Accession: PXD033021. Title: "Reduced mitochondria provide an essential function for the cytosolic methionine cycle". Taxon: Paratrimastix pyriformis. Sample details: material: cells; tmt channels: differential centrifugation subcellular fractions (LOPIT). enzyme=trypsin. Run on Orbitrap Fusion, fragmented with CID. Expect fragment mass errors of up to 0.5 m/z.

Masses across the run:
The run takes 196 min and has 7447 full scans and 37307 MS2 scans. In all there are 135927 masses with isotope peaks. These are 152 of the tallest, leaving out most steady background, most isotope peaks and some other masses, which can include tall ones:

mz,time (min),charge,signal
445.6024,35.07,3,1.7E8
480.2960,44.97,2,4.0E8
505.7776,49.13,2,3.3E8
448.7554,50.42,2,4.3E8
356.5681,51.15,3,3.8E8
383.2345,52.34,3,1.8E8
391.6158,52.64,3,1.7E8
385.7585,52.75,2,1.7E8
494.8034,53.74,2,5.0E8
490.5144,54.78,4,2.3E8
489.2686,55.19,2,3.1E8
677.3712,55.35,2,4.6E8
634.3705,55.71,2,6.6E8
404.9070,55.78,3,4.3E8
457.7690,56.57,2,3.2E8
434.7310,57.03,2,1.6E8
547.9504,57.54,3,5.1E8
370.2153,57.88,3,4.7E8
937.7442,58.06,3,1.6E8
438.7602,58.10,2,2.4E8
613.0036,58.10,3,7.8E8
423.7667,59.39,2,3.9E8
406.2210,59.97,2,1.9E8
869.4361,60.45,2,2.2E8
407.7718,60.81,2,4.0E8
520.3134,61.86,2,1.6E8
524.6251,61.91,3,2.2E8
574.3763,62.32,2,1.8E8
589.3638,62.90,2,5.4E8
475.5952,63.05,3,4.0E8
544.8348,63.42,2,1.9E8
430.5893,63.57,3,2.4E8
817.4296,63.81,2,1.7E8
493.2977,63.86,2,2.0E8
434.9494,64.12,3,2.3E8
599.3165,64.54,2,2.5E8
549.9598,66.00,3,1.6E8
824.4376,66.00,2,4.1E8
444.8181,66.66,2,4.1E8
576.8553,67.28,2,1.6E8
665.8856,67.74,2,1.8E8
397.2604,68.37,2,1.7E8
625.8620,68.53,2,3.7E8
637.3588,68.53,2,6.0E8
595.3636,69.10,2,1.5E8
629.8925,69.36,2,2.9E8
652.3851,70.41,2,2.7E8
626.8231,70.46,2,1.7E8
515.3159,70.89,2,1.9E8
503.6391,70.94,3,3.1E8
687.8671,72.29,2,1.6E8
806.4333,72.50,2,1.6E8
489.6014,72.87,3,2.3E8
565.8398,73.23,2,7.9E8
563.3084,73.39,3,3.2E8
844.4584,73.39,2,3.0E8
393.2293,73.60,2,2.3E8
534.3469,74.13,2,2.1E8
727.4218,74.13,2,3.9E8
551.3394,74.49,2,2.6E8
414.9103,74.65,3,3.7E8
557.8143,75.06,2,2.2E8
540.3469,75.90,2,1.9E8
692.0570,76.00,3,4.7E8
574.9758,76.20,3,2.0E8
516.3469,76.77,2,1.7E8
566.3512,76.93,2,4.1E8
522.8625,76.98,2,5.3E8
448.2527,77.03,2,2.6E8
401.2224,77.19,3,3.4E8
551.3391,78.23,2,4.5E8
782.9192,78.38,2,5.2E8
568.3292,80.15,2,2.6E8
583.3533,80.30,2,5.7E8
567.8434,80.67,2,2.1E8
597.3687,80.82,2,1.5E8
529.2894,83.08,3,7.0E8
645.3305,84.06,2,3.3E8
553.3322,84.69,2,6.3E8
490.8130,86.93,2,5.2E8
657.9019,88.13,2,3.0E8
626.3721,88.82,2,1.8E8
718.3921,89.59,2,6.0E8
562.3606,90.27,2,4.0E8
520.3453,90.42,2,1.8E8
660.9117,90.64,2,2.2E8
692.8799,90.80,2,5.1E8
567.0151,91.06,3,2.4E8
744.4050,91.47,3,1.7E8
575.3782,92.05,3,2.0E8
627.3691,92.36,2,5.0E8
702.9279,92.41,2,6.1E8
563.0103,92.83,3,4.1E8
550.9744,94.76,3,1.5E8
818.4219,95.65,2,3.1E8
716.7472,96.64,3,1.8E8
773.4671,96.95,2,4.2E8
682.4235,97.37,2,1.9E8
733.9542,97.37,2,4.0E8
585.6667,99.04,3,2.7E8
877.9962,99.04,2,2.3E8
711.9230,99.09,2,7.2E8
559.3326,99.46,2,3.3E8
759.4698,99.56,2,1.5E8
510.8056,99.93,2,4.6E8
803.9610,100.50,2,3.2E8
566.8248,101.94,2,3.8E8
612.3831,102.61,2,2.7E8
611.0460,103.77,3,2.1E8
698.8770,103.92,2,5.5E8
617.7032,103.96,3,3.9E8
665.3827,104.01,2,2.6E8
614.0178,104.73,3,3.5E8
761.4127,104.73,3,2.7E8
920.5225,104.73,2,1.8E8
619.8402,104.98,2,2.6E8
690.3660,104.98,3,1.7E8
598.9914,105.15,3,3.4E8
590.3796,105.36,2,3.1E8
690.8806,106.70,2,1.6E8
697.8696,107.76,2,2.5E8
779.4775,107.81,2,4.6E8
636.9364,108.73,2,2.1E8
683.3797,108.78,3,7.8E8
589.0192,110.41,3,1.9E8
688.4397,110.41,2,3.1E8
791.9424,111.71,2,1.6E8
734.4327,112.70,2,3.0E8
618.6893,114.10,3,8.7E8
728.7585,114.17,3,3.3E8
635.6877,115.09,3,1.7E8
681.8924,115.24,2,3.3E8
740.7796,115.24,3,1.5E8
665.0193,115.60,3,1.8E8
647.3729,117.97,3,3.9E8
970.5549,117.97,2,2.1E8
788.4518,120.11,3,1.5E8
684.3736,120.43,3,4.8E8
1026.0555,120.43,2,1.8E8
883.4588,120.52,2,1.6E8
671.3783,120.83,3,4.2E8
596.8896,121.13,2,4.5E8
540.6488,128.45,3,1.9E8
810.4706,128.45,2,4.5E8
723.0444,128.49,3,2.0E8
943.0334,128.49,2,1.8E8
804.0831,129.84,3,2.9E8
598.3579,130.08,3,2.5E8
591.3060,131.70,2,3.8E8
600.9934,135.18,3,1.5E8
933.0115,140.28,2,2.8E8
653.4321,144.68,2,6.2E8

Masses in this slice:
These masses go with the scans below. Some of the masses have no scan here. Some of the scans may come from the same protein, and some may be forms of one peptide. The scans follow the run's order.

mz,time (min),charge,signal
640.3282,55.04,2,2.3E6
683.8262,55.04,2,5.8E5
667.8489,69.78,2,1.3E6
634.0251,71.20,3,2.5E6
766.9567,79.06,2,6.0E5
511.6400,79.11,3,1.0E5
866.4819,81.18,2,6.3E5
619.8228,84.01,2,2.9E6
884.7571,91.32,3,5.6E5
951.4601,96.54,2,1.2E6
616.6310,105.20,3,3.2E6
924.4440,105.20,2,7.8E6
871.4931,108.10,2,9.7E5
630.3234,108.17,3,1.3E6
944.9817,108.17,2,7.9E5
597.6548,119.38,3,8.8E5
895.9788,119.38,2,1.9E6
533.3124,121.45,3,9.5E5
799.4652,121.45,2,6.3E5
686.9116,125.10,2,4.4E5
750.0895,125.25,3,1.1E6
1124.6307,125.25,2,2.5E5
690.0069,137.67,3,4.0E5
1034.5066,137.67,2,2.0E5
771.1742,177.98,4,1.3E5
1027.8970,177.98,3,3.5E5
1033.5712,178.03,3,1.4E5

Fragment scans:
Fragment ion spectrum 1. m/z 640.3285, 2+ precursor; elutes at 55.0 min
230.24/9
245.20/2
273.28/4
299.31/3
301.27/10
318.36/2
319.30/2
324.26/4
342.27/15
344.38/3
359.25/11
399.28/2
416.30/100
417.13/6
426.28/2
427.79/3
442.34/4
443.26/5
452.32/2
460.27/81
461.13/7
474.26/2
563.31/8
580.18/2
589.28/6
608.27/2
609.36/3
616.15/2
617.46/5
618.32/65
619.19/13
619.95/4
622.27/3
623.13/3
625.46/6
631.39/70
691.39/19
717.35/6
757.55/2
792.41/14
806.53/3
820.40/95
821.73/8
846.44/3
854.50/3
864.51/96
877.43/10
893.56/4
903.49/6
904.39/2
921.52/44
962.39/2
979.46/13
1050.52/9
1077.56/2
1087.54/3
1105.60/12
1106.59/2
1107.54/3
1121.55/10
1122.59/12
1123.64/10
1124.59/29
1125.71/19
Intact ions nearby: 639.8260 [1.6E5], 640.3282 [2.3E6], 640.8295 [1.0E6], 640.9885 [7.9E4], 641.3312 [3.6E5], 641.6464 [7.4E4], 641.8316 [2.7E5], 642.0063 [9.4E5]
Annotation: {"359.25": "y3 +PSR", "460.27": "y4 +T", "589.28": "y5 +E", "717.35": "y6 +Q", "864.51": "y7 +F", "979.46": "y8 +D", "301.27": "b1 +[TMT6plex]-A", "416.30": "b2 +D", "563.31": "b3 +F", "691.39": "b4 +Q", "820.40": "b5 +E", "921.52": "b6 +T", "1105.60": "b8 +PS", "245.20": "y2-NH3", "342.27": "y3-NH3", "442.34": "y4-H2O", "443.26": "y4-NH3", "846.44": "y7-H2O", "962.39": "y8-NH3", "903.49": "b6-H2O", "1087.54": "b8-H2O", "273.28": "a1", "792.41": "a5", "893.56": "a6", "631.39": "parent-H2O²⁺", "417.13": "b2+i", "461.13": "y4+i", "1106.59": "b8+i"}
Plausible peptides: {"[TMT6plex]-ADFQETPSR": "99%"}
Protein: Transport protein particle component (PAPYR_6301, A0ABQ8UFI8)

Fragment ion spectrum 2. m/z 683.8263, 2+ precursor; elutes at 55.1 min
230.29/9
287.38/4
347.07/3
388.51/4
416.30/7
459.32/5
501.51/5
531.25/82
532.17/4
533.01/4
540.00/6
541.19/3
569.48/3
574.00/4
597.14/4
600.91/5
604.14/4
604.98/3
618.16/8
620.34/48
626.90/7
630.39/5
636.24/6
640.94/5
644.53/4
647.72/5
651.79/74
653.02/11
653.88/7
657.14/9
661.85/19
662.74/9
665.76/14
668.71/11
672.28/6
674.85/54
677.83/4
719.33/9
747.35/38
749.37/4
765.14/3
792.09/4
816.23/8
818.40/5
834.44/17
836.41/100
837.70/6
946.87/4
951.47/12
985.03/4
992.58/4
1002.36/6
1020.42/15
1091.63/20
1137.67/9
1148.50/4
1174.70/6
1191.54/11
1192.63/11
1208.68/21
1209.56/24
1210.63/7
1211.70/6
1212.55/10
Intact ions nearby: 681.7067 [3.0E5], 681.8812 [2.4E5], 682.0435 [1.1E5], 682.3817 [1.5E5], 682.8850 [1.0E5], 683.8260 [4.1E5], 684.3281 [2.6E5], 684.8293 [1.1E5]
Annotation: {"347.07": "y3 +ATR", "620.34": "y5 +SW", "749.37": "y6 +E", "836.41": "y7 +S", "951.47": "y8 +D", "416.30": "b2 +[TMT6plex]-GE", "531.25": "b3 +D", "747.35": "b5 +SE", "834.44": "b6 +S", "1020.42": "b7 +W", "1091.63": "b8 +A", "1192.63": "b9 +T", "818.40": "y7-H2O", "1002.36": "b7-H2O", "719.33": "a5", "674.85": "parent-H2O²⁺", "532.17": "b3+i"}
Plausible peptides: {"[TMT6plex]-GEDSESWATR": "99%"}
Protein: Glycoside hydrolase (PAPYR_1155, A0ABQ8US91)

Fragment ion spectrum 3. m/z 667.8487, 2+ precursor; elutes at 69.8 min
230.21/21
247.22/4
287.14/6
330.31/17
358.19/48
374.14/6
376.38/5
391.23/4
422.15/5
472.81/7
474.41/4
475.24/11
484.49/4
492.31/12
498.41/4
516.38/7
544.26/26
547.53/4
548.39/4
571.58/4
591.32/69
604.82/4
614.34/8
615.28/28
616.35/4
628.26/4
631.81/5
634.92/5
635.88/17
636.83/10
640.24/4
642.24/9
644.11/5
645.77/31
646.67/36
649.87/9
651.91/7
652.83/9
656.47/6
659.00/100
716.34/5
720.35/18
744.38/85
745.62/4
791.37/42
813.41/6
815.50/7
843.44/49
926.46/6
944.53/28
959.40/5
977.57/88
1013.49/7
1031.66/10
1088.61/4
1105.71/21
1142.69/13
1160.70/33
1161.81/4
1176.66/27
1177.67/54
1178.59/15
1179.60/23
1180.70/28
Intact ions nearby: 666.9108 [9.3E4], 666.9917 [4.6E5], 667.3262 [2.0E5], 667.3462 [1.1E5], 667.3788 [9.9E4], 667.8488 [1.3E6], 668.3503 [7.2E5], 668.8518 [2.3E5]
Annotation: {"391.23": "y3 +SER", "492.31": "y4 +T", "591.32": "y5 +V", "720.35": "y6 +E", "791.37": "y7 +A", "977.57": "y8 +W", "358.19": "b1 +[TMT6plex]-Q", "544.26": "b2 +W", "615.28": "b3 +A", "744.38": "b4 +E", "843.44": "b5 +V", "944.53": "b6 +T", "1031.66": "b7 +S", "1160.70": "b8 +E", "374.14": "y3-NH3", "475.24": "y4-NH3", "959.40": "y8-H2O", "926.46": "b6-H2O", "1013.49": "b7-H2O", "1142.69": "b8-H2O", "330.31": "a1", "516.38": "a2", "815.50": "a5", "659.00": "parent-H2O²⁺", "616.35": "b3+i", "1161.81": "b8+i"}
Plausible peptides: {"[TMT6plex]-QWAEVTSER": "99%"}
Protein: Cilia- and flagella-associated protein 57 (PAPYR_4315, A0ABQ8UQG6)

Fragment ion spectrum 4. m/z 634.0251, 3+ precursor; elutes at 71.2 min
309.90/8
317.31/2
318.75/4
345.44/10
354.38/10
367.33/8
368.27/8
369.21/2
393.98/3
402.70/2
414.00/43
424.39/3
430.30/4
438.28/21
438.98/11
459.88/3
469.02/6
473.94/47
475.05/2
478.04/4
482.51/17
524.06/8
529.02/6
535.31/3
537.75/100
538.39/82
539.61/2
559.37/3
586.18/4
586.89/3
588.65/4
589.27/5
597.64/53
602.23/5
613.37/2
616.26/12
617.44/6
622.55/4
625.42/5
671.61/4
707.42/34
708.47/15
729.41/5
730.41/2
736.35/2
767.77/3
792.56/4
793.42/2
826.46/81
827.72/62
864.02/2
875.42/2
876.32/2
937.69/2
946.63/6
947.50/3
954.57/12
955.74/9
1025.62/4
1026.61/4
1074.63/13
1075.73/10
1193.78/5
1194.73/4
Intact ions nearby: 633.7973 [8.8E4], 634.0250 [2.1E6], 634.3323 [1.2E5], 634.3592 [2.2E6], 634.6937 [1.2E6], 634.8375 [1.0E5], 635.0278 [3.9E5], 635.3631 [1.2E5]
Annotation: {"317.31": "y3 +AAR", "430.30": "y4 +L", "559.37": "y5 +E", "616.26": "y6 +G", "729.41": "y7 +L", "826.46": "y8 +P", "414.00": "y8²⁺", "954.57": "y9 +Q", "478.04": "y9²⁺", "1025.62": "y10 +A", "1193.78": "y12 +PA", "597.64": "y12²⁺", "367.33": "b1 +[TMT6plex]-H", "535.31": "b3 +PA", "318.75": "b4²⁺ +T", "707.42": "b5 +A", "354.38": "b5²⁺", "875.42": "b7 +PA", "438.28": "b7²⁺", "946.63": "b8 +A", "473.94": "b8²⁺", "1074.63": "b9 +Q", "537.75": "b9²⁺", "792.56": "b14²⁺", "827.72": "b15²⁺ +A", "345.44": "b5-H2O²⁺", "617.44": "y6+i", "708.47": "b5+i", "730.41": "y7+i", "947.50": "b8+i", "955.74": "y9+i", "1026.61": "y10+i", "1075.73": "b9+i", "1194.73": "y12+i"}
Plausible peptides: {"[TMT6plex]-HPATAPAAQPLGELAAR": "99%"}
Protein: Anaphase-promoting complex subunit 1 (PAPYR_4389, A0ABQ8UK94)

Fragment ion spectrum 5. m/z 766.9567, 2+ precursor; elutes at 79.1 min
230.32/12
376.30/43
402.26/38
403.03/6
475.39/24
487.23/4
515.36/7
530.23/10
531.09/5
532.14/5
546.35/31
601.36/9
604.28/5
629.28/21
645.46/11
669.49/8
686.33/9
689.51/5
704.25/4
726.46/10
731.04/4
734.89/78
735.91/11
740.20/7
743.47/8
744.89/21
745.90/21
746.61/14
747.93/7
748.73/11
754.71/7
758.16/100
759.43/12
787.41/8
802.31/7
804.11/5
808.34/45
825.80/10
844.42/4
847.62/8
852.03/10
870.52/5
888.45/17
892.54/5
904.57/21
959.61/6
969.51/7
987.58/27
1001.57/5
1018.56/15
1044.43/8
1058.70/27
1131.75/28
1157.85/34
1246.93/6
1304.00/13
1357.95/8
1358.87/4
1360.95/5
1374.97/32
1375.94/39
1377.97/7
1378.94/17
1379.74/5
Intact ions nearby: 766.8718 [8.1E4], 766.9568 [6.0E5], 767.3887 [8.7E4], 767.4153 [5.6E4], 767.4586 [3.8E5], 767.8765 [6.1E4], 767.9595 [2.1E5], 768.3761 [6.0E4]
Annotation: {"376.30": "y1 +K[TMT6plex]", "475.39": "y2 +V", "546.35": "y3 +A", "645.46": "y4 +V", "746.61": "y5 +T", "847.62": "y6 +T", "904.57": "y7 +G", "1018.56": "y8 +N", "1131.75": "y9 +L", "402.26": "b2 +[TMT6plex]-GD", "515.36": "b3 +L", "629.28": "b4 +N", "686.33": "b5 +G", "787.41": "b6 +T", "888.45": "b7 +T", "987.58": "b8 +V", "1058.70": "b9 +A", "1157.85": "b10 +V", "1001.57": "y8-NH3", "669.49": "b5-NH3", "870.52": "b7-H2O", "969.51": "b8-H2O", "487.23": "a3", "601.36": "a4", "759.43": "a6", "959.61": "a8", "758.16": "parent-H2O²⁺"}
Plausible peptides: {"[TMT6plex]-GDLNGTTVAVK[TMT6plex]": "99%"}
Protein: Protein kinase domain-containing protein (PAPYR_8992, A0ABQ8U9H1)

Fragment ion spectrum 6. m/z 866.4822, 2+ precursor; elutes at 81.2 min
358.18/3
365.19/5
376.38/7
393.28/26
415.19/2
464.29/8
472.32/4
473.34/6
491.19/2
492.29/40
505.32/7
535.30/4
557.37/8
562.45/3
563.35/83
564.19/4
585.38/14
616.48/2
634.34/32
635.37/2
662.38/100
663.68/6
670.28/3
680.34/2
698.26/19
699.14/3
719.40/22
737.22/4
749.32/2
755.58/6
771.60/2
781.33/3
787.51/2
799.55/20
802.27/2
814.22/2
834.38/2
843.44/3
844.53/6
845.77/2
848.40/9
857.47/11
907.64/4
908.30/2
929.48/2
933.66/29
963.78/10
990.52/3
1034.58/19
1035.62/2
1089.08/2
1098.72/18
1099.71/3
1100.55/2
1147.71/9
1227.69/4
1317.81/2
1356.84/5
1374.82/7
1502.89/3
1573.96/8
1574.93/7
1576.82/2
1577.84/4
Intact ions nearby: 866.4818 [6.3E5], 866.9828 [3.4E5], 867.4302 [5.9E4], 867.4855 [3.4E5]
Annotation: {"376.38": "y1 +K[TMT6plex]", "505.32": "y2 +E", "634.34": "y3 +E", "933.66": "y6 +PSD", "1034.58": "y7 +T", "1147.71": "y8 +I", "1374.82": "y11 +GGL", "472.32": "b4", "585.38": "b5 +L", "698.26": "b6 +I", "799.55": "b7 +T", "1098.72": "b10 +PSD", "1227.69": "b11 +E", "616.48": "y3-H2O", "680.34": "b6-H2O", "557.37": "a5", "857.47": "parent-H2O²⁺", "635.37": "y3+i", "699.14": "b6+i", "1035.62": "y7+i", "1099.71": "b10+i"}
Plausible peptides: {"[TMT6plex]-GAGGLITPSDEEK[TMT6plex]": "99%"}
Protein: Transmembrane protein (PAPYR_1423, A0ABQ8UTR9)

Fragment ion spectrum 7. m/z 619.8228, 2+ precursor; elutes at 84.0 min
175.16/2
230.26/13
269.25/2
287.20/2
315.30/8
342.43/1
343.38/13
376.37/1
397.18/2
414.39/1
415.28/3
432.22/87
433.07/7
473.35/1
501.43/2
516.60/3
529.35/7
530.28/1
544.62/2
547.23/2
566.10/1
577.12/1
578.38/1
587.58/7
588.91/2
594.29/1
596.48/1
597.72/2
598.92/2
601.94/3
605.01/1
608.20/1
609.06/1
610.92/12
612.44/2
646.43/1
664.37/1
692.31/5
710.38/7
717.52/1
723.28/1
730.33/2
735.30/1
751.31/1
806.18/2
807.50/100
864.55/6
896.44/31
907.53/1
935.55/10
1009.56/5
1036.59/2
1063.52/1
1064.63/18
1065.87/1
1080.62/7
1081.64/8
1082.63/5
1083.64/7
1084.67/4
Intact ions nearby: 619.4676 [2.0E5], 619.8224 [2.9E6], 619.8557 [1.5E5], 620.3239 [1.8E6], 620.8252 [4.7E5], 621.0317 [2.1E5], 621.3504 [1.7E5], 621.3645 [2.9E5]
Annotation: {"432.22": "y4", "710.38": "y6 +YD", "896.44": "y7 +W", "343.38": "b1 +[TMT6plex]-I", "807.50": "b4 +WYD", "864.55": "b5 +G", "935.55": "b6 +A", "1064.63": "b7 +E", "287.20": "y2-NH3", "415.28": "y4-NH3", "692.31": "y6-H2O", "315.30": "a1", "610.92": "parent-H2O²⁺", "433.07": "y4+i"}
Plausible peptides: {"[TMT6plex]-IWYDGAER": "99%"}
Protein: Anaphase-promoting complex subunit 1 (PAPYR_4389, A0ABQ8UK94)

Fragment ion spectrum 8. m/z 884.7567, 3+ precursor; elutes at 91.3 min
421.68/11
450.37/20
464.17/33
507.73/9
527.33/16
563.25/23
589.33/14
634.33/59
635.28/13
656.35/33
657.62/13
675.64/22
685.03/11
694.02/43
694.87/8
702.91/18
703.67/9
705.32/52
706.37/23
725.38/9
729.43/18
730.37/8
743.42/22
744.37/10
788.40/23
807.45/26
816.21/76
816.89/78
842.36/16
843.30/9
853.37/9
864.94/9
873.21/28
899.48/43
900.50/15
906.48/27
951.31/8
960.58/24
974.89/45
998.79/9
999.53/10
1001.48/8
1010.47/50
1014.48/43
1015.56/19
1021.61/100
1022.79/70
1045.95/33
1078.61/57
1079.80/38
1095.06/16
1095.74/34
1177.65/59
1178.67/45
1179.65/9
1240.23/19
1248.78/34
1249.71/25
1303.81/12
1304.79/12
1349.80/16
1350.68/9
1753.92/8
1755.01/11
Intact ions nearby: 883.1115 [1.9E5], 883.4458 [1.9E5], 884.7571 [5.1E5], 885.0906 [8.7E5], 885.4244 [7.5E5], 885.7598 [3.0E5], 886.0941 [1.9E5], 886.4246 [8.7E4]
Annotation: {"464.17": "y3 +C[Carbamidomethyl]ER", "563.25": "y4 +V", "634.33": "y5 +A", "705.32": "y6 +A", "842.36": "y7 +H", "421.68": "y7²⁺", "899.48": "y8 +G", "450.37": "y8²⁺", "1014.48": "y9 +D", "507.73": "y9²⁺", "1177.65": "y10 +Y", "589.33": "y10²⁺", "1248.78": "y11 +A", "1349.80": "y12 +T", "675.64": "y12²⁺", "816.21": "y15²⁺ +GPQ", "998.79": "y18²⁺ +SYD", "527.33": "b3 +[TMT6plex]-ALL", "656.35": "b4 +E", "743.42": "b5 +S", "906.48": "b6 +Y", "1021.61": "b7 +D", "1078.61": "b8 +G", "1303.81": "b10 +PQ", "702.91": "b11²⁺ +T", "1753.92": "b14 +AYD", "974.89": "b16²⁺ +GH", "1010.47": "b17²⁺ +A", "1045.95": "b18²⁺ +A", "1095.06": "b19²⁺ +V", "807.45": "y15-H2O²⁺", "864.94": "y16-H2O²⁺", "725.38": "b5-H2O", "694.02": "b11-H2O²⁺", "729.43": "b12-H2O²⁺", "635.28": "y5+i", "706.37": "y6+i", "744.37": "b5+i", "843.30": "y7+i", "900.50": "y8+i", "1015.56": "y9+i", "1022.79": "b7+i", "1079.80": "b8+i", "1178.67": "y10+i", "1249.71": "y11+i", "1304.79": "b10+i", "1350.68": "y12+i"}
Plausible peptides: {"[TMT6plex]-ALLESYDGPQTAYDGHAAVC[Carbamidomethyl]ER": "99%"}
Protein: Anaphase-promoting complex subunit 1 (PAPYR_4389, A0ABQ8UK94)

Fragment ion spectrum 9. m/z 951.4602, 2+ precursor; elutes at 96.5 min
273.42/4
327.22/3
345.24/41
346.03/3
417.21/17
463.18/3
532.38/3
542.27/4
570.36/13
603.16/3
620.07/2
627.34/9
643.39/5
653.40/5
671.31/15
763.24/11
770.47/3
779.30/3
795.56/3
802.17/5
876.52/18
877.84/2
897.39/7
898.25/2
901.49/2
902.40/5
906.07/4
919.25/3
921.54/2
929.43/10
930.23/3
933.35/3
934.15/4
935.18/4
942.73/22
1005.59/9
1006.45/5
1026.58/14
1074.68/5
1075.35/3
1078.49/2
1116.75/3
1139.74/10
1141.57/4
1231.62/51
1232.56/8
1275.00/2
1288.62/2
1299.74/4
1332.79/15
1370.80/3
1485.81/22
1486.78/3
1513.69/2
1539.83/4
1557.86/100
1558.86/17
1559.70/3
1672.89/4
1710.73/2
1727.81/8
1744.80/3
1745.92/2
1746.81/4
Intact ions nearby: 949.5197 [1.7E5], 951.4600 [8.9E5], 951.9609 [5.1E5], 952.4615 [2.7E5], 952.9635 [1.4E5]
Annotation: nothing assigned
Plausible peptides: no reliable match

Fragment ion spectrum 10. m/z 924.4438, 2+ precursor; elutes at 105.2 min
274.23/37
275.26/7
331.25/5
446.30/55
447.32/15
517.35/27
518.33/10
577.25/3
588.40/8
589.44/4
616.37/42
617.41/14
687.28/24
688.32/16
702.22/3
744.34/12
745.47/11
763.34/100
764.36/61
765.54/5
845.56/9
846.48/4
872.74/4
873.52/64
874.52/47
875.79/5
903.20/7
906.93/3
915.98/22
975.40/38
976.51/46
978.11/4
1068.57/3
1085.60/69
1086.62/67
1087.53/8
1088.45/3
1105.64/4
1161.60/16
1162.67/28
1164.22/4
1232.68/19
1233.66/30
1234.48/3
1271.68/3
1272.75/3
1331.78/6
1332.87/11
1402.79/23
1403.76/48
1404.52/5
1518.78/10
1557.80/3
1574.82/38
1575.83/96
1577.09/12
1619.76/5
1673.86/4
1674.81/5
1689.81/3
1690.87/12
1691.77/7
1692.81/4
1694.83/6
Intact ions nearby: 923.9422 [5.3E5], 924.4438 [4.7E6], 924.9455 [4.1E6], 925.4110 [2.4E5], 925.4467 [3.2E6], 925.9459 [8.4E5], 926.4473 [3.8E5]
Annotation: {"274.23": "y2 +VR", "577.25": "y5 +MGD", "763.34": "y6 +W", "975.40": "y8 +PD", "1161.60": "y10 +GE", "1232.68": "y11 +A", "1331.78": "y12 +V", "331.25": "b1 +[TMT6plex]-T", "517.35": "b3 +DA", "616.37": "b4 +V", "687.28": "b5 +A", "744.34": "b6 +G", "873.52": "b7 +E", "1085.60": "b9 +PD", "1271.68": "b10 +W", "1574.82": "b13 +MGD", "1673.86": "b14 +V", "1068.57": "b9-NH3", "588.40": "a4", "845.56": "a7", "446.30": "y4 or b2", "1402.79": "y13 or b11", "518.33": "b3+i", "617.41": "b4+i", "764.36": "y6+i", "1674.81": "b14+i"}
Plausible peptides: {"[TMT6plex]-TDAVAGEPDWMGDVR": "99%"}
Protein: Transmembrane protein (PAPYR_1423, A0ABQ8UTR9)

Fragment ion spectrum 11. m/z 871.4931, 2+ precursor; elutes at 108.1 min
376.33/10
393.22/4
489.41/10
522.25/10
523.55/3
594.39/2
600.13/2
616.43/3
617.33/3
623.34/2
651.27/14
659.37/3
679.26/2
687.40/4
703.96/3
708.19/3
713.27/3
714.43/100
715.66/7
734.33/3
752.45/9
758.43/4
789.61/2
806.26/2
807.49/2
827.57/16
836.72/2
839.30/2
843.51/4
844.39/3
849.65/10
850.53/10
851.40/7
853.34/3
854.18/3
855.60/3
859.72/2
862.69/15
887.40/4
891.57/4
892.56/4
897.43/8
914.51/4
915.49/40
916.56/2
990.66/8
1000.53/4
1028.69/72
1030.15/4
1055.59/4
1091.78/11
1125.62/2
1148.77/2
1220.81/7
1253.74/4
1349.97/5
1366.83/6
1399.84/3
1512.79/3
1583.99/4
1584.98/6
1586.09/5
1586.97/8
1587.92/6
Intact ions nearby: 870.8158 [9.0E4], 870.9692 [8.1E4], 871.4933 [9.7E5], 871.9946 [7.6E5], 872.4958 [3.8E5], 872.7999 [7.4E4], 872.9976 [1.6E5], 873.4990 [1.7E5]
Annotation: {"376.33": "y1 +K[TMT6plex]", "489.41": "y2 +L", "617.33": "y3 +Q", "714.43": "y4 +P", "827.57": "y5 +I", "990.66": "y6 +Y", "1091.78": "y7 +T", "1220.81": "y8 +E", "393.22": "b1 +[TMT6plex]-Y", "522.25": "b2 +E", "651.27": "b3 +E", "752.45": "b4 +T", "915.49": "b5 +Y", "1028.69": "b6 +I", "1125.62": "b7 +P", "1253.74": "b8 +Q", "1366.83": "b9 +L", "734.33": "b4-H2O", "897.43": "b5-H2O", "623.34": "a3", "1000.53": "a6", "862.69": "parent-H2O²⁺", "916.56": "b5+i"}
Plausible peptides: {"[TMT6plex]-YEETYIPQLK[TMT6plex]": "99%"}
Protein: G2/mitotic-specific cyclin-B (PAPYR_4043, A0ABQ8UNB7)

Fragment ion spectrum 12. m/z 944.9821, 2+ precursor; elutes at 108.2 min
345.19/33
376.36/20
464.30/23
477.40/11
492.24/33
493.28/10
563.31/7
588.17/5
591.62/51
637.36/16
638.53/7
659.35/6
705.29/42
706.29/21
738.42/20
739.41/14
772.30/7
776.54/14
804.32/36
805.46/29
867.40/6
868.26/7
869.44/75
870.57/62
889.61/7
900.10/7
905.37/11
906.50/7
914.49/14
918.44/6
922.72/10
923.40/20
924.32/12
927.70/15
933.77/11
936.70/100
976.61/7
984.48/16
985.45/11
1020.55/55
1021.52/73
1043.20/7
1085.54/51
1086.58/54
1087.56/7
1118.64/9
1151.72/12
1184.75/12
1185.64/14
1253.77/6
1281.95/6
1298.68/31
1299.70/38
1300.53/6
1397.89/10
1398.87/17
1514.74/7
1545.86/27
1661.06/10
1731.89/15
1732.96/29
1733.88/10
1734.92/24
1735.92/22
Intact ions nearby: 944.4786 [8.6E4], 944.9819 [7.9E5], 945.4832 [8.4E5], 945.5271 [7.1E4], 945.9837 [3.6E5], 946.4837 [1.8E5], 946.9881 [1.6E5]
Annotation: {"376.36": "y1 +K[TMT6plex]", "477.40": "y2 +T", "637.36": "y3 +C[Carbamidomethyl]", "738.42": "y4 +T", "869.44": "y5 +M", "984.48": "y6 +D", "1085.54": "y7 +T", "1184.75": "y8 +V", "1298.68": "y9 +N", "1397.89": "y10 +V", "345.19": "b1 +[TMT6plex]-D", "492.24": "b2 +F", "705.29": "b4 +VN", "804.32": "b5 +V", "905.37": "b6 +T", "1020.55": "b7 +D", "1151.72": "b8 +M", "464.30": "a2", "563.31": "a3", "776.54": "a5", "493.28": "b2+i", "638.53": "y3+i", "706.29": "b4+i", "906.50": "b6+i", "985.45": "y6+i"}
Plausible peptides: {"[TMT6plex]-DFVNVTDMTC[Carbamidomethyl]TK[TMT6plex]": "99%"}
Protein: G2/mitotic-specific cyclin-B (PAPYR_4043, A0ABQ8UNB7)

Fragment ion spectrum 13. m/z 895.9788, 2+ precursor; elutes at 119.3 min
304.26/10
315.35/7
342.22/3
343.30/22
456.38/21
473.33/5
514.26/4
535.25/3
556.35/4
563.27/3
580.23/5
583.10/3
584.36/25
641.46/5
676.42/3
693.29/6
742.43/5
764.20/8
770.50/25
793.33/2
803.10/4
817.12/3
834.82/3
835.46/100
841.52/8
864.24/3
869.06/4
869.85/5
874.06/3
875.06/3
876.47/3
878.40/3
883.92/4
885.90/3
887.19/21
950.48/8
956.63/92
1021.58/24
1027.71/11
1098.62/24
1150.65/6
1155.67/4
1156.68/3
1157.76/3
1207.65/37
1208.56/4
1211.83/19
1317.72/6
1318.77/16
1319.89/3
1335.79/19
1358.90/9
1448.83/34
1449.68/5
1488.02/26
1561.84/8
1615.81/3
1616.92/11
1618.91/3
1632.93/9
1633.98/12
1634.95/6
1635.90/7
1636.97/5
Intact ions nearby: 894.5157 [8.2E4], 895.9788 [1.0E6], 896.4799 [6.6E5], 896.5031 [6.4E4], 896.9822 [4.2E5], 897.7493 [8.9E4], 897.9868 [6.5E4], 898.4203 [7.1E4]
Annotation: {"304.26": "y2 +ER", "580.23": "y4 +FE", "693.29": "y5 +L", "764.20": "y6 +A", "835.46": "y7 +A", "950.48": "y8 +D", "1021.58": "y9 +A", "1150.65": "y10 +E", "1207.65": "y11 +G", "1335.79": "y12 +Q", "1448.83": "y13 +L", "343.30": "b1 +[TMT6plex]-L", "456.38": "b2 +L", "584.36": "b3 +Q", "641.46": "b4 +G", "770.50": "b5 +E", "841.52": "b6 +A", "956.63": "b7 +D", "1027.71": "b8 +A", "1098.62": "b9 +A", "1211.83": "b10 +L", "1358.90": "b11 +F", "1488.02": "b12 +E", "1616.92": "b13 +E", "563.27": "y4-NH3", "676.42": "y5-NH3", "1317.72": "y12-H2O", "1318.77": "y12-NH3", "315.35": "a1", "556.35": "a3", "742.43": "a5", "887.19": "parent-H2O²⁺", "1208.56": "y11+i", "1319.89": "y12-NH3+i", "1449.68": "y13+i"}
Plausible peptides: {"[TMT6plex]-LLQGEADAALFEER": "99%"}
Protein: Anaphase-promoting complex subunit 1 (PAPYR_4389, A0ABQ8UK94)

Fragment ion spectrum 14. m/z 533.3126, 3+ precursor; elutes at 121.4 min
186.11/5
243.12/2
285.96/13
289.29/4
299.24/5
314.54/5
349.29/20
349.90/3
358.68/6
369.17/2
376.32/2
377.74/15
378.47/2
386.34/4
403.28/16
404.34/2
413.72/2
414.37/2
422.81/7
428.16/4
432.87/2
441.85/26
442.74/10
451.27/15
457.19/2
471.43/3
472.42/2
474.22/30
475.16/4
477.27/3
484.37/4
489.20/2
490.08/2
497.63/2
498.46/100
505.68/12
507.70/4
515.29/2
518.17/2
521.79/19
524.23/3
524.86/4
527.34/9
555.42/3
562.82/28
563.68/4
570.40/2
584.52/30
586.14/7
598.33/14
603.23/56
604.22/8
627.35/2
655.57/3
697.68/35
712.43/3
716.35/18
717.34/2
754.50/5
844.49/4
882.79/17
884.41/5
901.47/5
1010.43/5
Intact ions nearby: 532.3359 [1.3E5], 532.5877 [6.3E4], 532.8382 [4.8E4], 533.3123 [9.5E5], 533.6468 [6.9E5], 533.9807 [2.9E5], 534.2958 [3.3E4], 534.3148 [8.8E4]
Annotation: {"289.29": "y2 +NR", "403.28": "y3 +N", "474.22": "y4 +A", "603.23": "y5 +E", "716.35": "y6 +L", "358.68": "y6²⁺", "844.49": "y7 +Q", "422.81": "y7²⁺", "901.47": "y8 +G", "451.27": "y8²⁺", "471.43": "b3 +[TMT6plex]-VAA", "584.52": "b4 +L", "697.68": "b5 +I", "349.29": "b5²⁺", "754.50": "b6 +G", "377.74": "b6²⁺", "882.79": "b7 +Q", "441.85": "b7²⁺", "498.46": "b8²⁺ +L", "562.82": "b9²⁺ +E", "598.33": "b10²⁺ +A", "655.57": "b11²⁺ +N", "712.43": "b12²⁺ +N", "386.34": "y3-NH3", "527.34": "parent-H2O³⁺", "404.34": "y3+i", "475.16": "y4+i", "604.22": "y5+i", "717.34": "y6+i"}
Plausible peptides: {"[TMT6plex]-VAALIGQLEANNR": "99%"}
Protein: Cilia- and flagella-associated protein 57 (PAPYR_4315, A0ABQ8UQG6)

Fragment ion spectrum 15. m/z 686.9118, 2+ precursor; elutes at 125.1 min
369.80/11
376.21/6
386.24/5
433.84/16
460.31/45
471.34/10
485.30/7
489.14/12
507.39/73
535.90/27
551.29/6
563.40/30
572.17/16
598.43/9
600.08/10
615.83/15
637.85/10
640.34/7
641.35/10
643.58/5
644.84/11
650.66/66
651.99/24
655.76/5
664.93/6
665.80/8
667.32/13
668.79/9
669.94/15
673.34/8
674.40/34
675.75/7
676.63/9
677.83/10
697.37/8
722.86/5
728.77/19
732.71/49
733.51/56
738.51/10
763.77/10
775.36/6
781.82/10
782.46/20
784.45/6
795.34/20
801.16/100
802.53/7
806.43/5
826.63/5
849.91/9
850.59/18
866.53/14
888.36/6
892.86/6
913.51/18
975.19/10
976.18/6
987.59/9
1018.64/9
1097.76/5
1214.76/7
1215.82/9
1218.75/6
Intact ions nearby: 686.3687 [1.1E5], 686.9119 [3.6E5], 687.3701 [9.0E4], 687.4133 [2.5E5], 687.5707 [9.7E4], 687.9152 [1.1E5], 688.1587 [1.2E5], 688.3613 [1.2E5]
Annotation: {"460.31": "y4", "775.36": "y6 +WE", "888.36": "y7 +L", "987.59": "y8 +V", "386.24": "b2 +[TMT6plex]-GV", "485.30": "b3 +V", "598.43": "b4 +L", "784.45": "b5 +W", "913.51": "b6 +E", "1097.76": "b8 +LA", "677.83": "parent-H2O²⁺"}
Plausible peptides: {"[TMT6plex]-GVVLWELATR": "80%", "anything else": "20%"}
Protein: Protein kinase domain-containing protein (PAPYR_8992, A0ABQ8U9H1), if the peptide is right

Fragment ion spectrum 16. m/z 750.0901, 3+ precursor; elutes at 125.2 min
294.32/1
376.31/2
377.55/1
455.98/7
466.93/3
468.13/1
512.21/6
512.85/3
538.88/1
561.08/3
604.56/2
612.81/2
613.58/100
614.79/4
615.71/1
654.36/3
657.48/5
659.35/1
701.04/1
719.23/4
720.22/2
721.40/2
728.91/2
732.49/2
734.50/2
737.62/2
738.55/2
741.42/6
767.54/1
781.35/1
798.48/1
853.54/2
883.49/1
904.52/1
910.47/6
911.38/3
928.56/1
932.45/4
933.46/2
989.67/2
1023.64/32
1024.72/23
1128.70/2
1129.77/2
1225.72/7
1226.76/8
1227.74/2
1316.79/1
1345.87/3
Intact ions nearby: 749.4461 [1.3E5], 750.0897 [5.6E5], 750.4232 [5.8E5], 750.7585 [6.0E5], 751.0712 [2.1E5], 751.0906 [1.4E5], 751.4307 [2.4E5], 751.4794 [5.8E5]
Annotation: {"738.55": "y6", "932.45": "y8 +PP", "466.93": "y8²⁺", "1128.70": "y10 +PV", "1225.72": "y11 +P", "613.58": "y11²⁺", "657.48": "b5", "910.47": "b8 +PVG", "1023.64": "b9 +L", "561.08": "b10²⁺ +P", "1316.79": "b12 +PV", "604.56": "y11-H2O²⁺", "911.38": "b8+i", "933.46": "y8+i", "1024.72": "b9+i"}
Plausible peptides: {"[TMT6plex]-GVEAAPVGLPPVPPTVAEYR": "90%"}
Protein: Anaphase-promoting complex subunit 1 (PAPYR_4389, A0ABQ8UK94)

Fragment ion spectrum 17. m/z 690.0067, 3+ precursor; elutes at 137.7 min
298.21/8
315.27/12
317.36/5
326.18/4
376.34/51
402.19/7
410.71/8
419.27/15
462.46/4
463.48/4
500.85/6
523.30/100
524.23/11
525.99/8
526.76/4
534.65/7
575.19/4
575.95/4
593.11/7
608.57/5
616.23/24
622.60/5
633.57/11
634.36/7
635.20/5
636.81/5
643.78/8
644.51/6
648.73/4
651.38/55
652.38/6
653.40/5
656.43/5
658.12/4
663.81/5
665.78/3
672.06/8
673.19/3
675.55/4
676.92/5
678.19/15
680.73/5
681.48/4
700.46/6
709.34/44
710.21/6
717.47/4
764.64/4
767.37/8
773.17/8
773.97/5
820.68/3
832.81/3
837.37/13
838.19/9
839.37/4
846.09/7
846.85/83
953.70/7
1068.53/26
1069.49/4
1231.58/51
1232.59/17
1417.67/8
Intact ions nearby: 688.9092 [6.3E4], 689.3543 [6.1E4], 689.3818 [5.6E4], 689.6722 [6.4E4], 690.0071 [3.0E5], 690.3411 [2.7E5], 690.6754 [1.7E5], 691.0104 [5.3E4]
Annotation: {"376.34": "y1 +K[TMT6plex]", "523.30": "y2 +F", "651.38": "y3 +Q", "326.18": "y3²⁺", "837.37": "y4 +W", "419.27": "y4²⁺", "500.85": "y5²⁺ +Y", "767.37": "b4", "1068.53": "b6 +WD", "1231.58": "b7 +Y", "616.23": "b7²⁺", "1417.67": "b8 +W", "709.34": "b8²⁺", "846.85": "b10²⁺ +QF", "633.57": "y3-H2O", "525.99": "b6-H2O²⁺", "773.17": "y9²⁺ or b9²⁺", "652.38": "y3+i", "838.19": "y4+i", "1069.49": "b6+i", "1232.59": "b7+i"}
Plausible peptides: {"[TMT6plex]-YMENWDYWQFK[TMT6plex]": "99%"}
Protein: Glycoside hydrolase (PAPYR_1155, A0ABQ8US91)

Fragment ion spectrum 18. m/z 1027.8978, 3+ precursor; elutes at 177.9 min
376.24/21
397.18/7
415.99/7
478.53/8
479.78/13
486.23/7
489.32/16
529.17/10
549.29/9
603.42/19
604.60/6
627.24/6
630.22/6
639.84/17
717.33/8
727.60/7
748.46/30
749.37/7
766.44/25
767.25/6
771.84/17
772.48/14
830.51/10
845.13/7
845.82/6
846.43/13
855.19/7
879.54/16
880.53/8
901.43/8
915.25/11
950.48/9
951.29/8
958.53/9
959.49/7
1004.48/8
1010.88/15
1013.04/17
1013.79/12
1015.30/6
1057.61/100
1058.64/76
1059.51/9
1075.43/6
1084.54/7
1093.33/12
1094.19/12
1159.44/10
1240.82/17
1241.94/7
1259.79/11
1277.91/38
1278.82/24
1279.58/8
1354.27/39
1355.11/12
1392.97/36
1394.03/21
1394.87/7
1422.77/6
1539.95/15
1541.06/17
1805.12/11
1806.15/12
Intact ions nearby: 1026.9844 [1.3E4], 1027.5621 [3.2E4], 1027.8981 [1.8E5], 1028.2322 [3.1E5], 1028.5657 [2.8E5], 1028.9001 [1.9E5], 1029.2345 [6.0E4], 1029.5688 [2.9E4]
Annotation: {"376.24": "y1 +K[TMT6plex]", "489.32": "y2 +L", "603.42": "y3 +N", "766.44": "y4 +Y", "879.54": "y5 +L", "950.48": "y6 +A", "1277.91": "y9 +PET", "639.84": "y9²⁺", "1392.97": "y10 +D", "1539.95": "y11 +F", "915.25": "y14²⁺ +SMA", "1013.04": "y16²⁺ +PV", "549.29": "b3 +[TMT6plex]-TFA", "717.33": "b5 +PA", "830.51": "b6 +I", "901.43": "b7 +A", "958.53": "b8 +G", "479.78": "b8²⁺", "1057.61": "b9 +V", "771.84": "b14²⁺", "748.46": "y4-H2O", "1259.79": "y9-H2O", "727.60": "b13-H2O²⁺", "1093.33": "b20-H2O²⁺", "604.60": "y3+i", "749.37": "y4-H2O+i", "767.25": "y4+i", "880.53": "y5+i", "1058.64": "b9+i", "1278.82": "y9+i", "1394.03": "y10+i", "1541.06": "y11+i"}
Plausible peptides: {"[TMT6plex]-TFAPAIAGVPVSMAFDPETALYNLK[TMT6plex]": "99%"}
Protein: Glycoside hydrolase (PAPYR_1155, A0ABQ8US91)

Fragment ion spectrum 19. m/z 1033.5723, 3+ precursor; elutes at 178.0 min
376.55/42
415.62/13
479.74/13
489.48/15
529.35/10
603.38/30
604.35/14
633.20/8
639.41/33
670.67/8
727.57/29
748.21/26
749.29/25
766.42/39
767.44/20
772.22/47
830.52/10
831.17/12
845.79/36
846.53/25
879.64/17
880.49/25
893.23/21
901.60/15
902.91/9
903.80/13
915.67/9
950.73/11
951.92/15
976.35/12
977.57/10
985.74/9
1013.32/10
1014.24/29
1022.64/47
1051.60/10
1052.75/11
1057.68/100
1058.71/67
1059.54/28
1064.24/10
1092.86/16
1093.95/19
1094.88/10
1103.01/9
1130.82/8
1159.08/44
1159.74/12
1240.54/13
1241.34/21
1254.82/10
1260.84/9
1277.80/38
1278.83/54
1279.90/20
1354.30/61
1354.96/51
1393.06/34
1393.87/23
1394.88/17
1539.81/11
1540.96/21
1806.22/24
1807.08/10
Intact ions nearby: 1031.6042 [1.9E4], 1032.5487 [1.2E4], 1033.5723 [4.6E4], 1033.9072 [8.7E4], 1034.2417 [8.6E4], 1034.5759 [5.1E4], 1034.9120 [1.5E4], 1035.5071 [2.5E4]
Annotation: {"376.55": "y1 +K[TMT6plex]", "489.48": "y2 +L", "603.38": "y3 +N", "766.42": "y4 +Y", "950.73": "y6 +AL", "1051.60": "y7 +T", "1277.80": "y9 +PE", "639.41": "y9²⁺", "1393.06": "y10 +D", "1539.81": "y11 +F", "830.52": "b6", "901.60": "b7 +A", "1057.68": "b9 +GV", "1260.84": "y9-NH3", "1540.96": "b14-H2O", "879.64": "y5 or y13²⁺", "604.35": "y3+i", "767.44": "y4+i", "1058.71": "b9+i", "1393.87": "y10+i"}
Plausible peptides: {"[TMT6plex]-TFAPAIAGVPVSM[Oxidation]AFDPETALYNLK[TMT6plex] picked at isotope +1": "90%"}
Protein: Glycoside hydrolase (PAPYR_1155, A0ABQ8US91)

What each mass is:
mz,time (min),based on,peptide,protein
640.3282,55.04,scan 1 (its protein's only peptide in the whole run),[TMT6plex]-ADFQETPSR,Transport protein particle component (A0ABQ8UFI8) (rests on one peptide)
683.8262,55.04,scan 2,[TMT6plex]-GEDSESWATR,Glycoside hydrolase (A0ABQ8US91)
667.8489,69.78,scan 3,[TMT6plex]-QWAEVTSER,Cilia- and flagella-associated protein 57 (A0ABQ8UQG6)
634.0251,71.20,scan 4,[TMT6plex]-HPATAPAAQPLGELAAR,Anaphase-promoting complex subunit 1 (A0ABQ8UK94)
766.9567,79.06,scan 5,[TMT6plex]-GDLNGTTVAVK[TMT6plex],Protein kinase domain-containing protein (A0ABQ8U9H1)
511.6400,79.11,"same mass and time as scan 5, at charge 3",[TMT6plex]-GDLNGTTVAVK[TMT6plex],Protein kinase domain-containing protein (A0ABQ8U9H1)
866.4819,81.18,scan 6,[TMT6plex]-GAGGLITPSDEEK[TMT6plex],Transmembrane protein (A0ABQ8UTR9)
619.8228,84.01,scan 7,[TMT6plex]-IWYDGAER,Anaphase-promoting complex subunit 1 (A0ABQ8UK94)
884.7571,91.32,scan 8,[TMT6plex]-ALLESYDGPQTAYDGHAAVC[Carbamidomethyl]ER,Anaphase-promoting complex subunit 1 (A0ABQ8UK94)
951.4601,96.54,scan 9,unknown,-
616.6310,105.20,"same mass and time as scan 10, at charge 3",[TMT6plex]-TDAVAGEPDWMGDVR,Transmembrane protein (A0ABQ8UTR9)
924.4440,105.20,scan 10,[TMT6plex]-TDAVAGEPDWMGDVR,Transmembrane protein (A0ABQ8UTR9)
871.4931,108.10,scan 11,[TMT6plex]-YEETYIPQLK[TMT6plex],G2/mitotic-specific cyclin-B (A0ABQ8UNB7)
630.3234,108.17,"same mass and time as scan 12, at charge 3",[TMT6plex]-DFVNVTDMTC[Carbamidomethyl]TK[TMT6plex],G2/mitotic-specific cyclin-B (A0ABQ8UNB7)
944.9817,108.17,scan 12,[TMT6plex]-DFVNVTDMTC[Carbamidomethyl]TK[TMT6plex],G2/mitotic-specific cyclin-B (A0ABQ8UNB7)
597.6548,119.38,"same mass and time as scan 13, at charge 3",[TMT6plex]-LLQGEADAALFEER,Anaphase-promoting complex subunit 1 (A0ABQ8UK94)
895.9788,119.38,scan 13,[TMT6plex]-LLQGEADAALFEER,Anaphase-promoting complex subunit 1 (A0ABQ8UK94)
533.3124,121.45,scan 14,[TMT6plex]-VAALIGQLEANNR,Cilia- and flagella-associated protein 57 (A0ABQ8UQG6)
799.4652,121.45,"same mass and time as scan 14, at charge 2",[TMT6plex]-VAALIGQLEANNR,Cilia- and flagella-associated protein 57 (A0ABQ8UQG6)
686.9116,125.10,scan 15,[TMT6plex]-GVVLWELATR (uncertain),"Protein kinase domain-containing protein (A0ABQ8U9H1), if the peptide is right"
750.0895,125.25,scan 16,[TMT6plex]-GVEAAPVGLPPVPPTVAEYR,Anaphase-promoting complex subunit 1 (A0ABQ8UK94)
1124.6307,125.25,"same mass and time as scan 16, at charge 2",[TMT6plex]-GVEAAPVGLPPVPPTVAEYR,Anaphase-promoting complex subunit 1 (A0ABQ8UK94)
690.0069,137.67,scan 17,[TMT6plex]-YMENWDYWQFK[TMT6plex],Glycoside hydrolase (A0ABQ8US91)
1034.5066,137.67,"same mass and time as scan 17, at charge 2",[TMT6plex]-YMENWDYWQFK[TMT6plex],Glycoside hydrolase (A0ABQ8US91)
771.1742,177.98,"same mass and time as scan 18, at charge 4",[TMT6plex]-TFAPAIAGVPVSMAFDPETALYNLK[TMT6plex],Glycoside hydrolase (A0ABQ8US91)
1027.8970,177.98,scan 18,[TMT6plex]-TFAPAIAGVPVSMAFDPETALYNLK[TMT6plex],Glycoside hydrolase (A0ABQ8US91)
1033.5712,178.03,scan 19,[TMT6plex]-TFAPAIAGVPVSM[Oxidation]AFDPETALYNLK[TMT6plex] picked at isotope +1,Glycoside hydrolase (A0ABQ8US91)

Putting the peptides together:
- Scans 2, 17, 18 and 19: 3 peptides of Glycoside hydrolase (PAPYR_1155, A0ABQ8US91). These scans cover residues 324-333, 372-382 and 414-438 of its 509 residues.
- Scans 3 and 14: 2 peptides of Cilia- and flagella-associated protein 57 (PAPYR_4315, A0ABQ8UQG6). These scans cover residues 517-525 and 528-540 of its 639 residues.
- Scans 4, 7, 8, 13 and 16: 5 peptides of Anaphase-promoting complex subunit 1 (PAPYR_4389, A0ABQ8UK94). These scans cover residues 343-362, 495-502, 843-873 and 1700-1721 of its 1837 residues.
- Scans 6 and 10: 2 peptides of Transmembrane protein (PAPYR_1423, A0ABQ8UTR9). These scans cover residues 124-136 and 179-193 of its 537 residues.
- Scans 11 and 12: 2 peptides of G2/mitotic-specific cyclin-B (PAPYR_4043, A0ABQ8UNB7). These scans cover residues 266-287 of its 427 residues.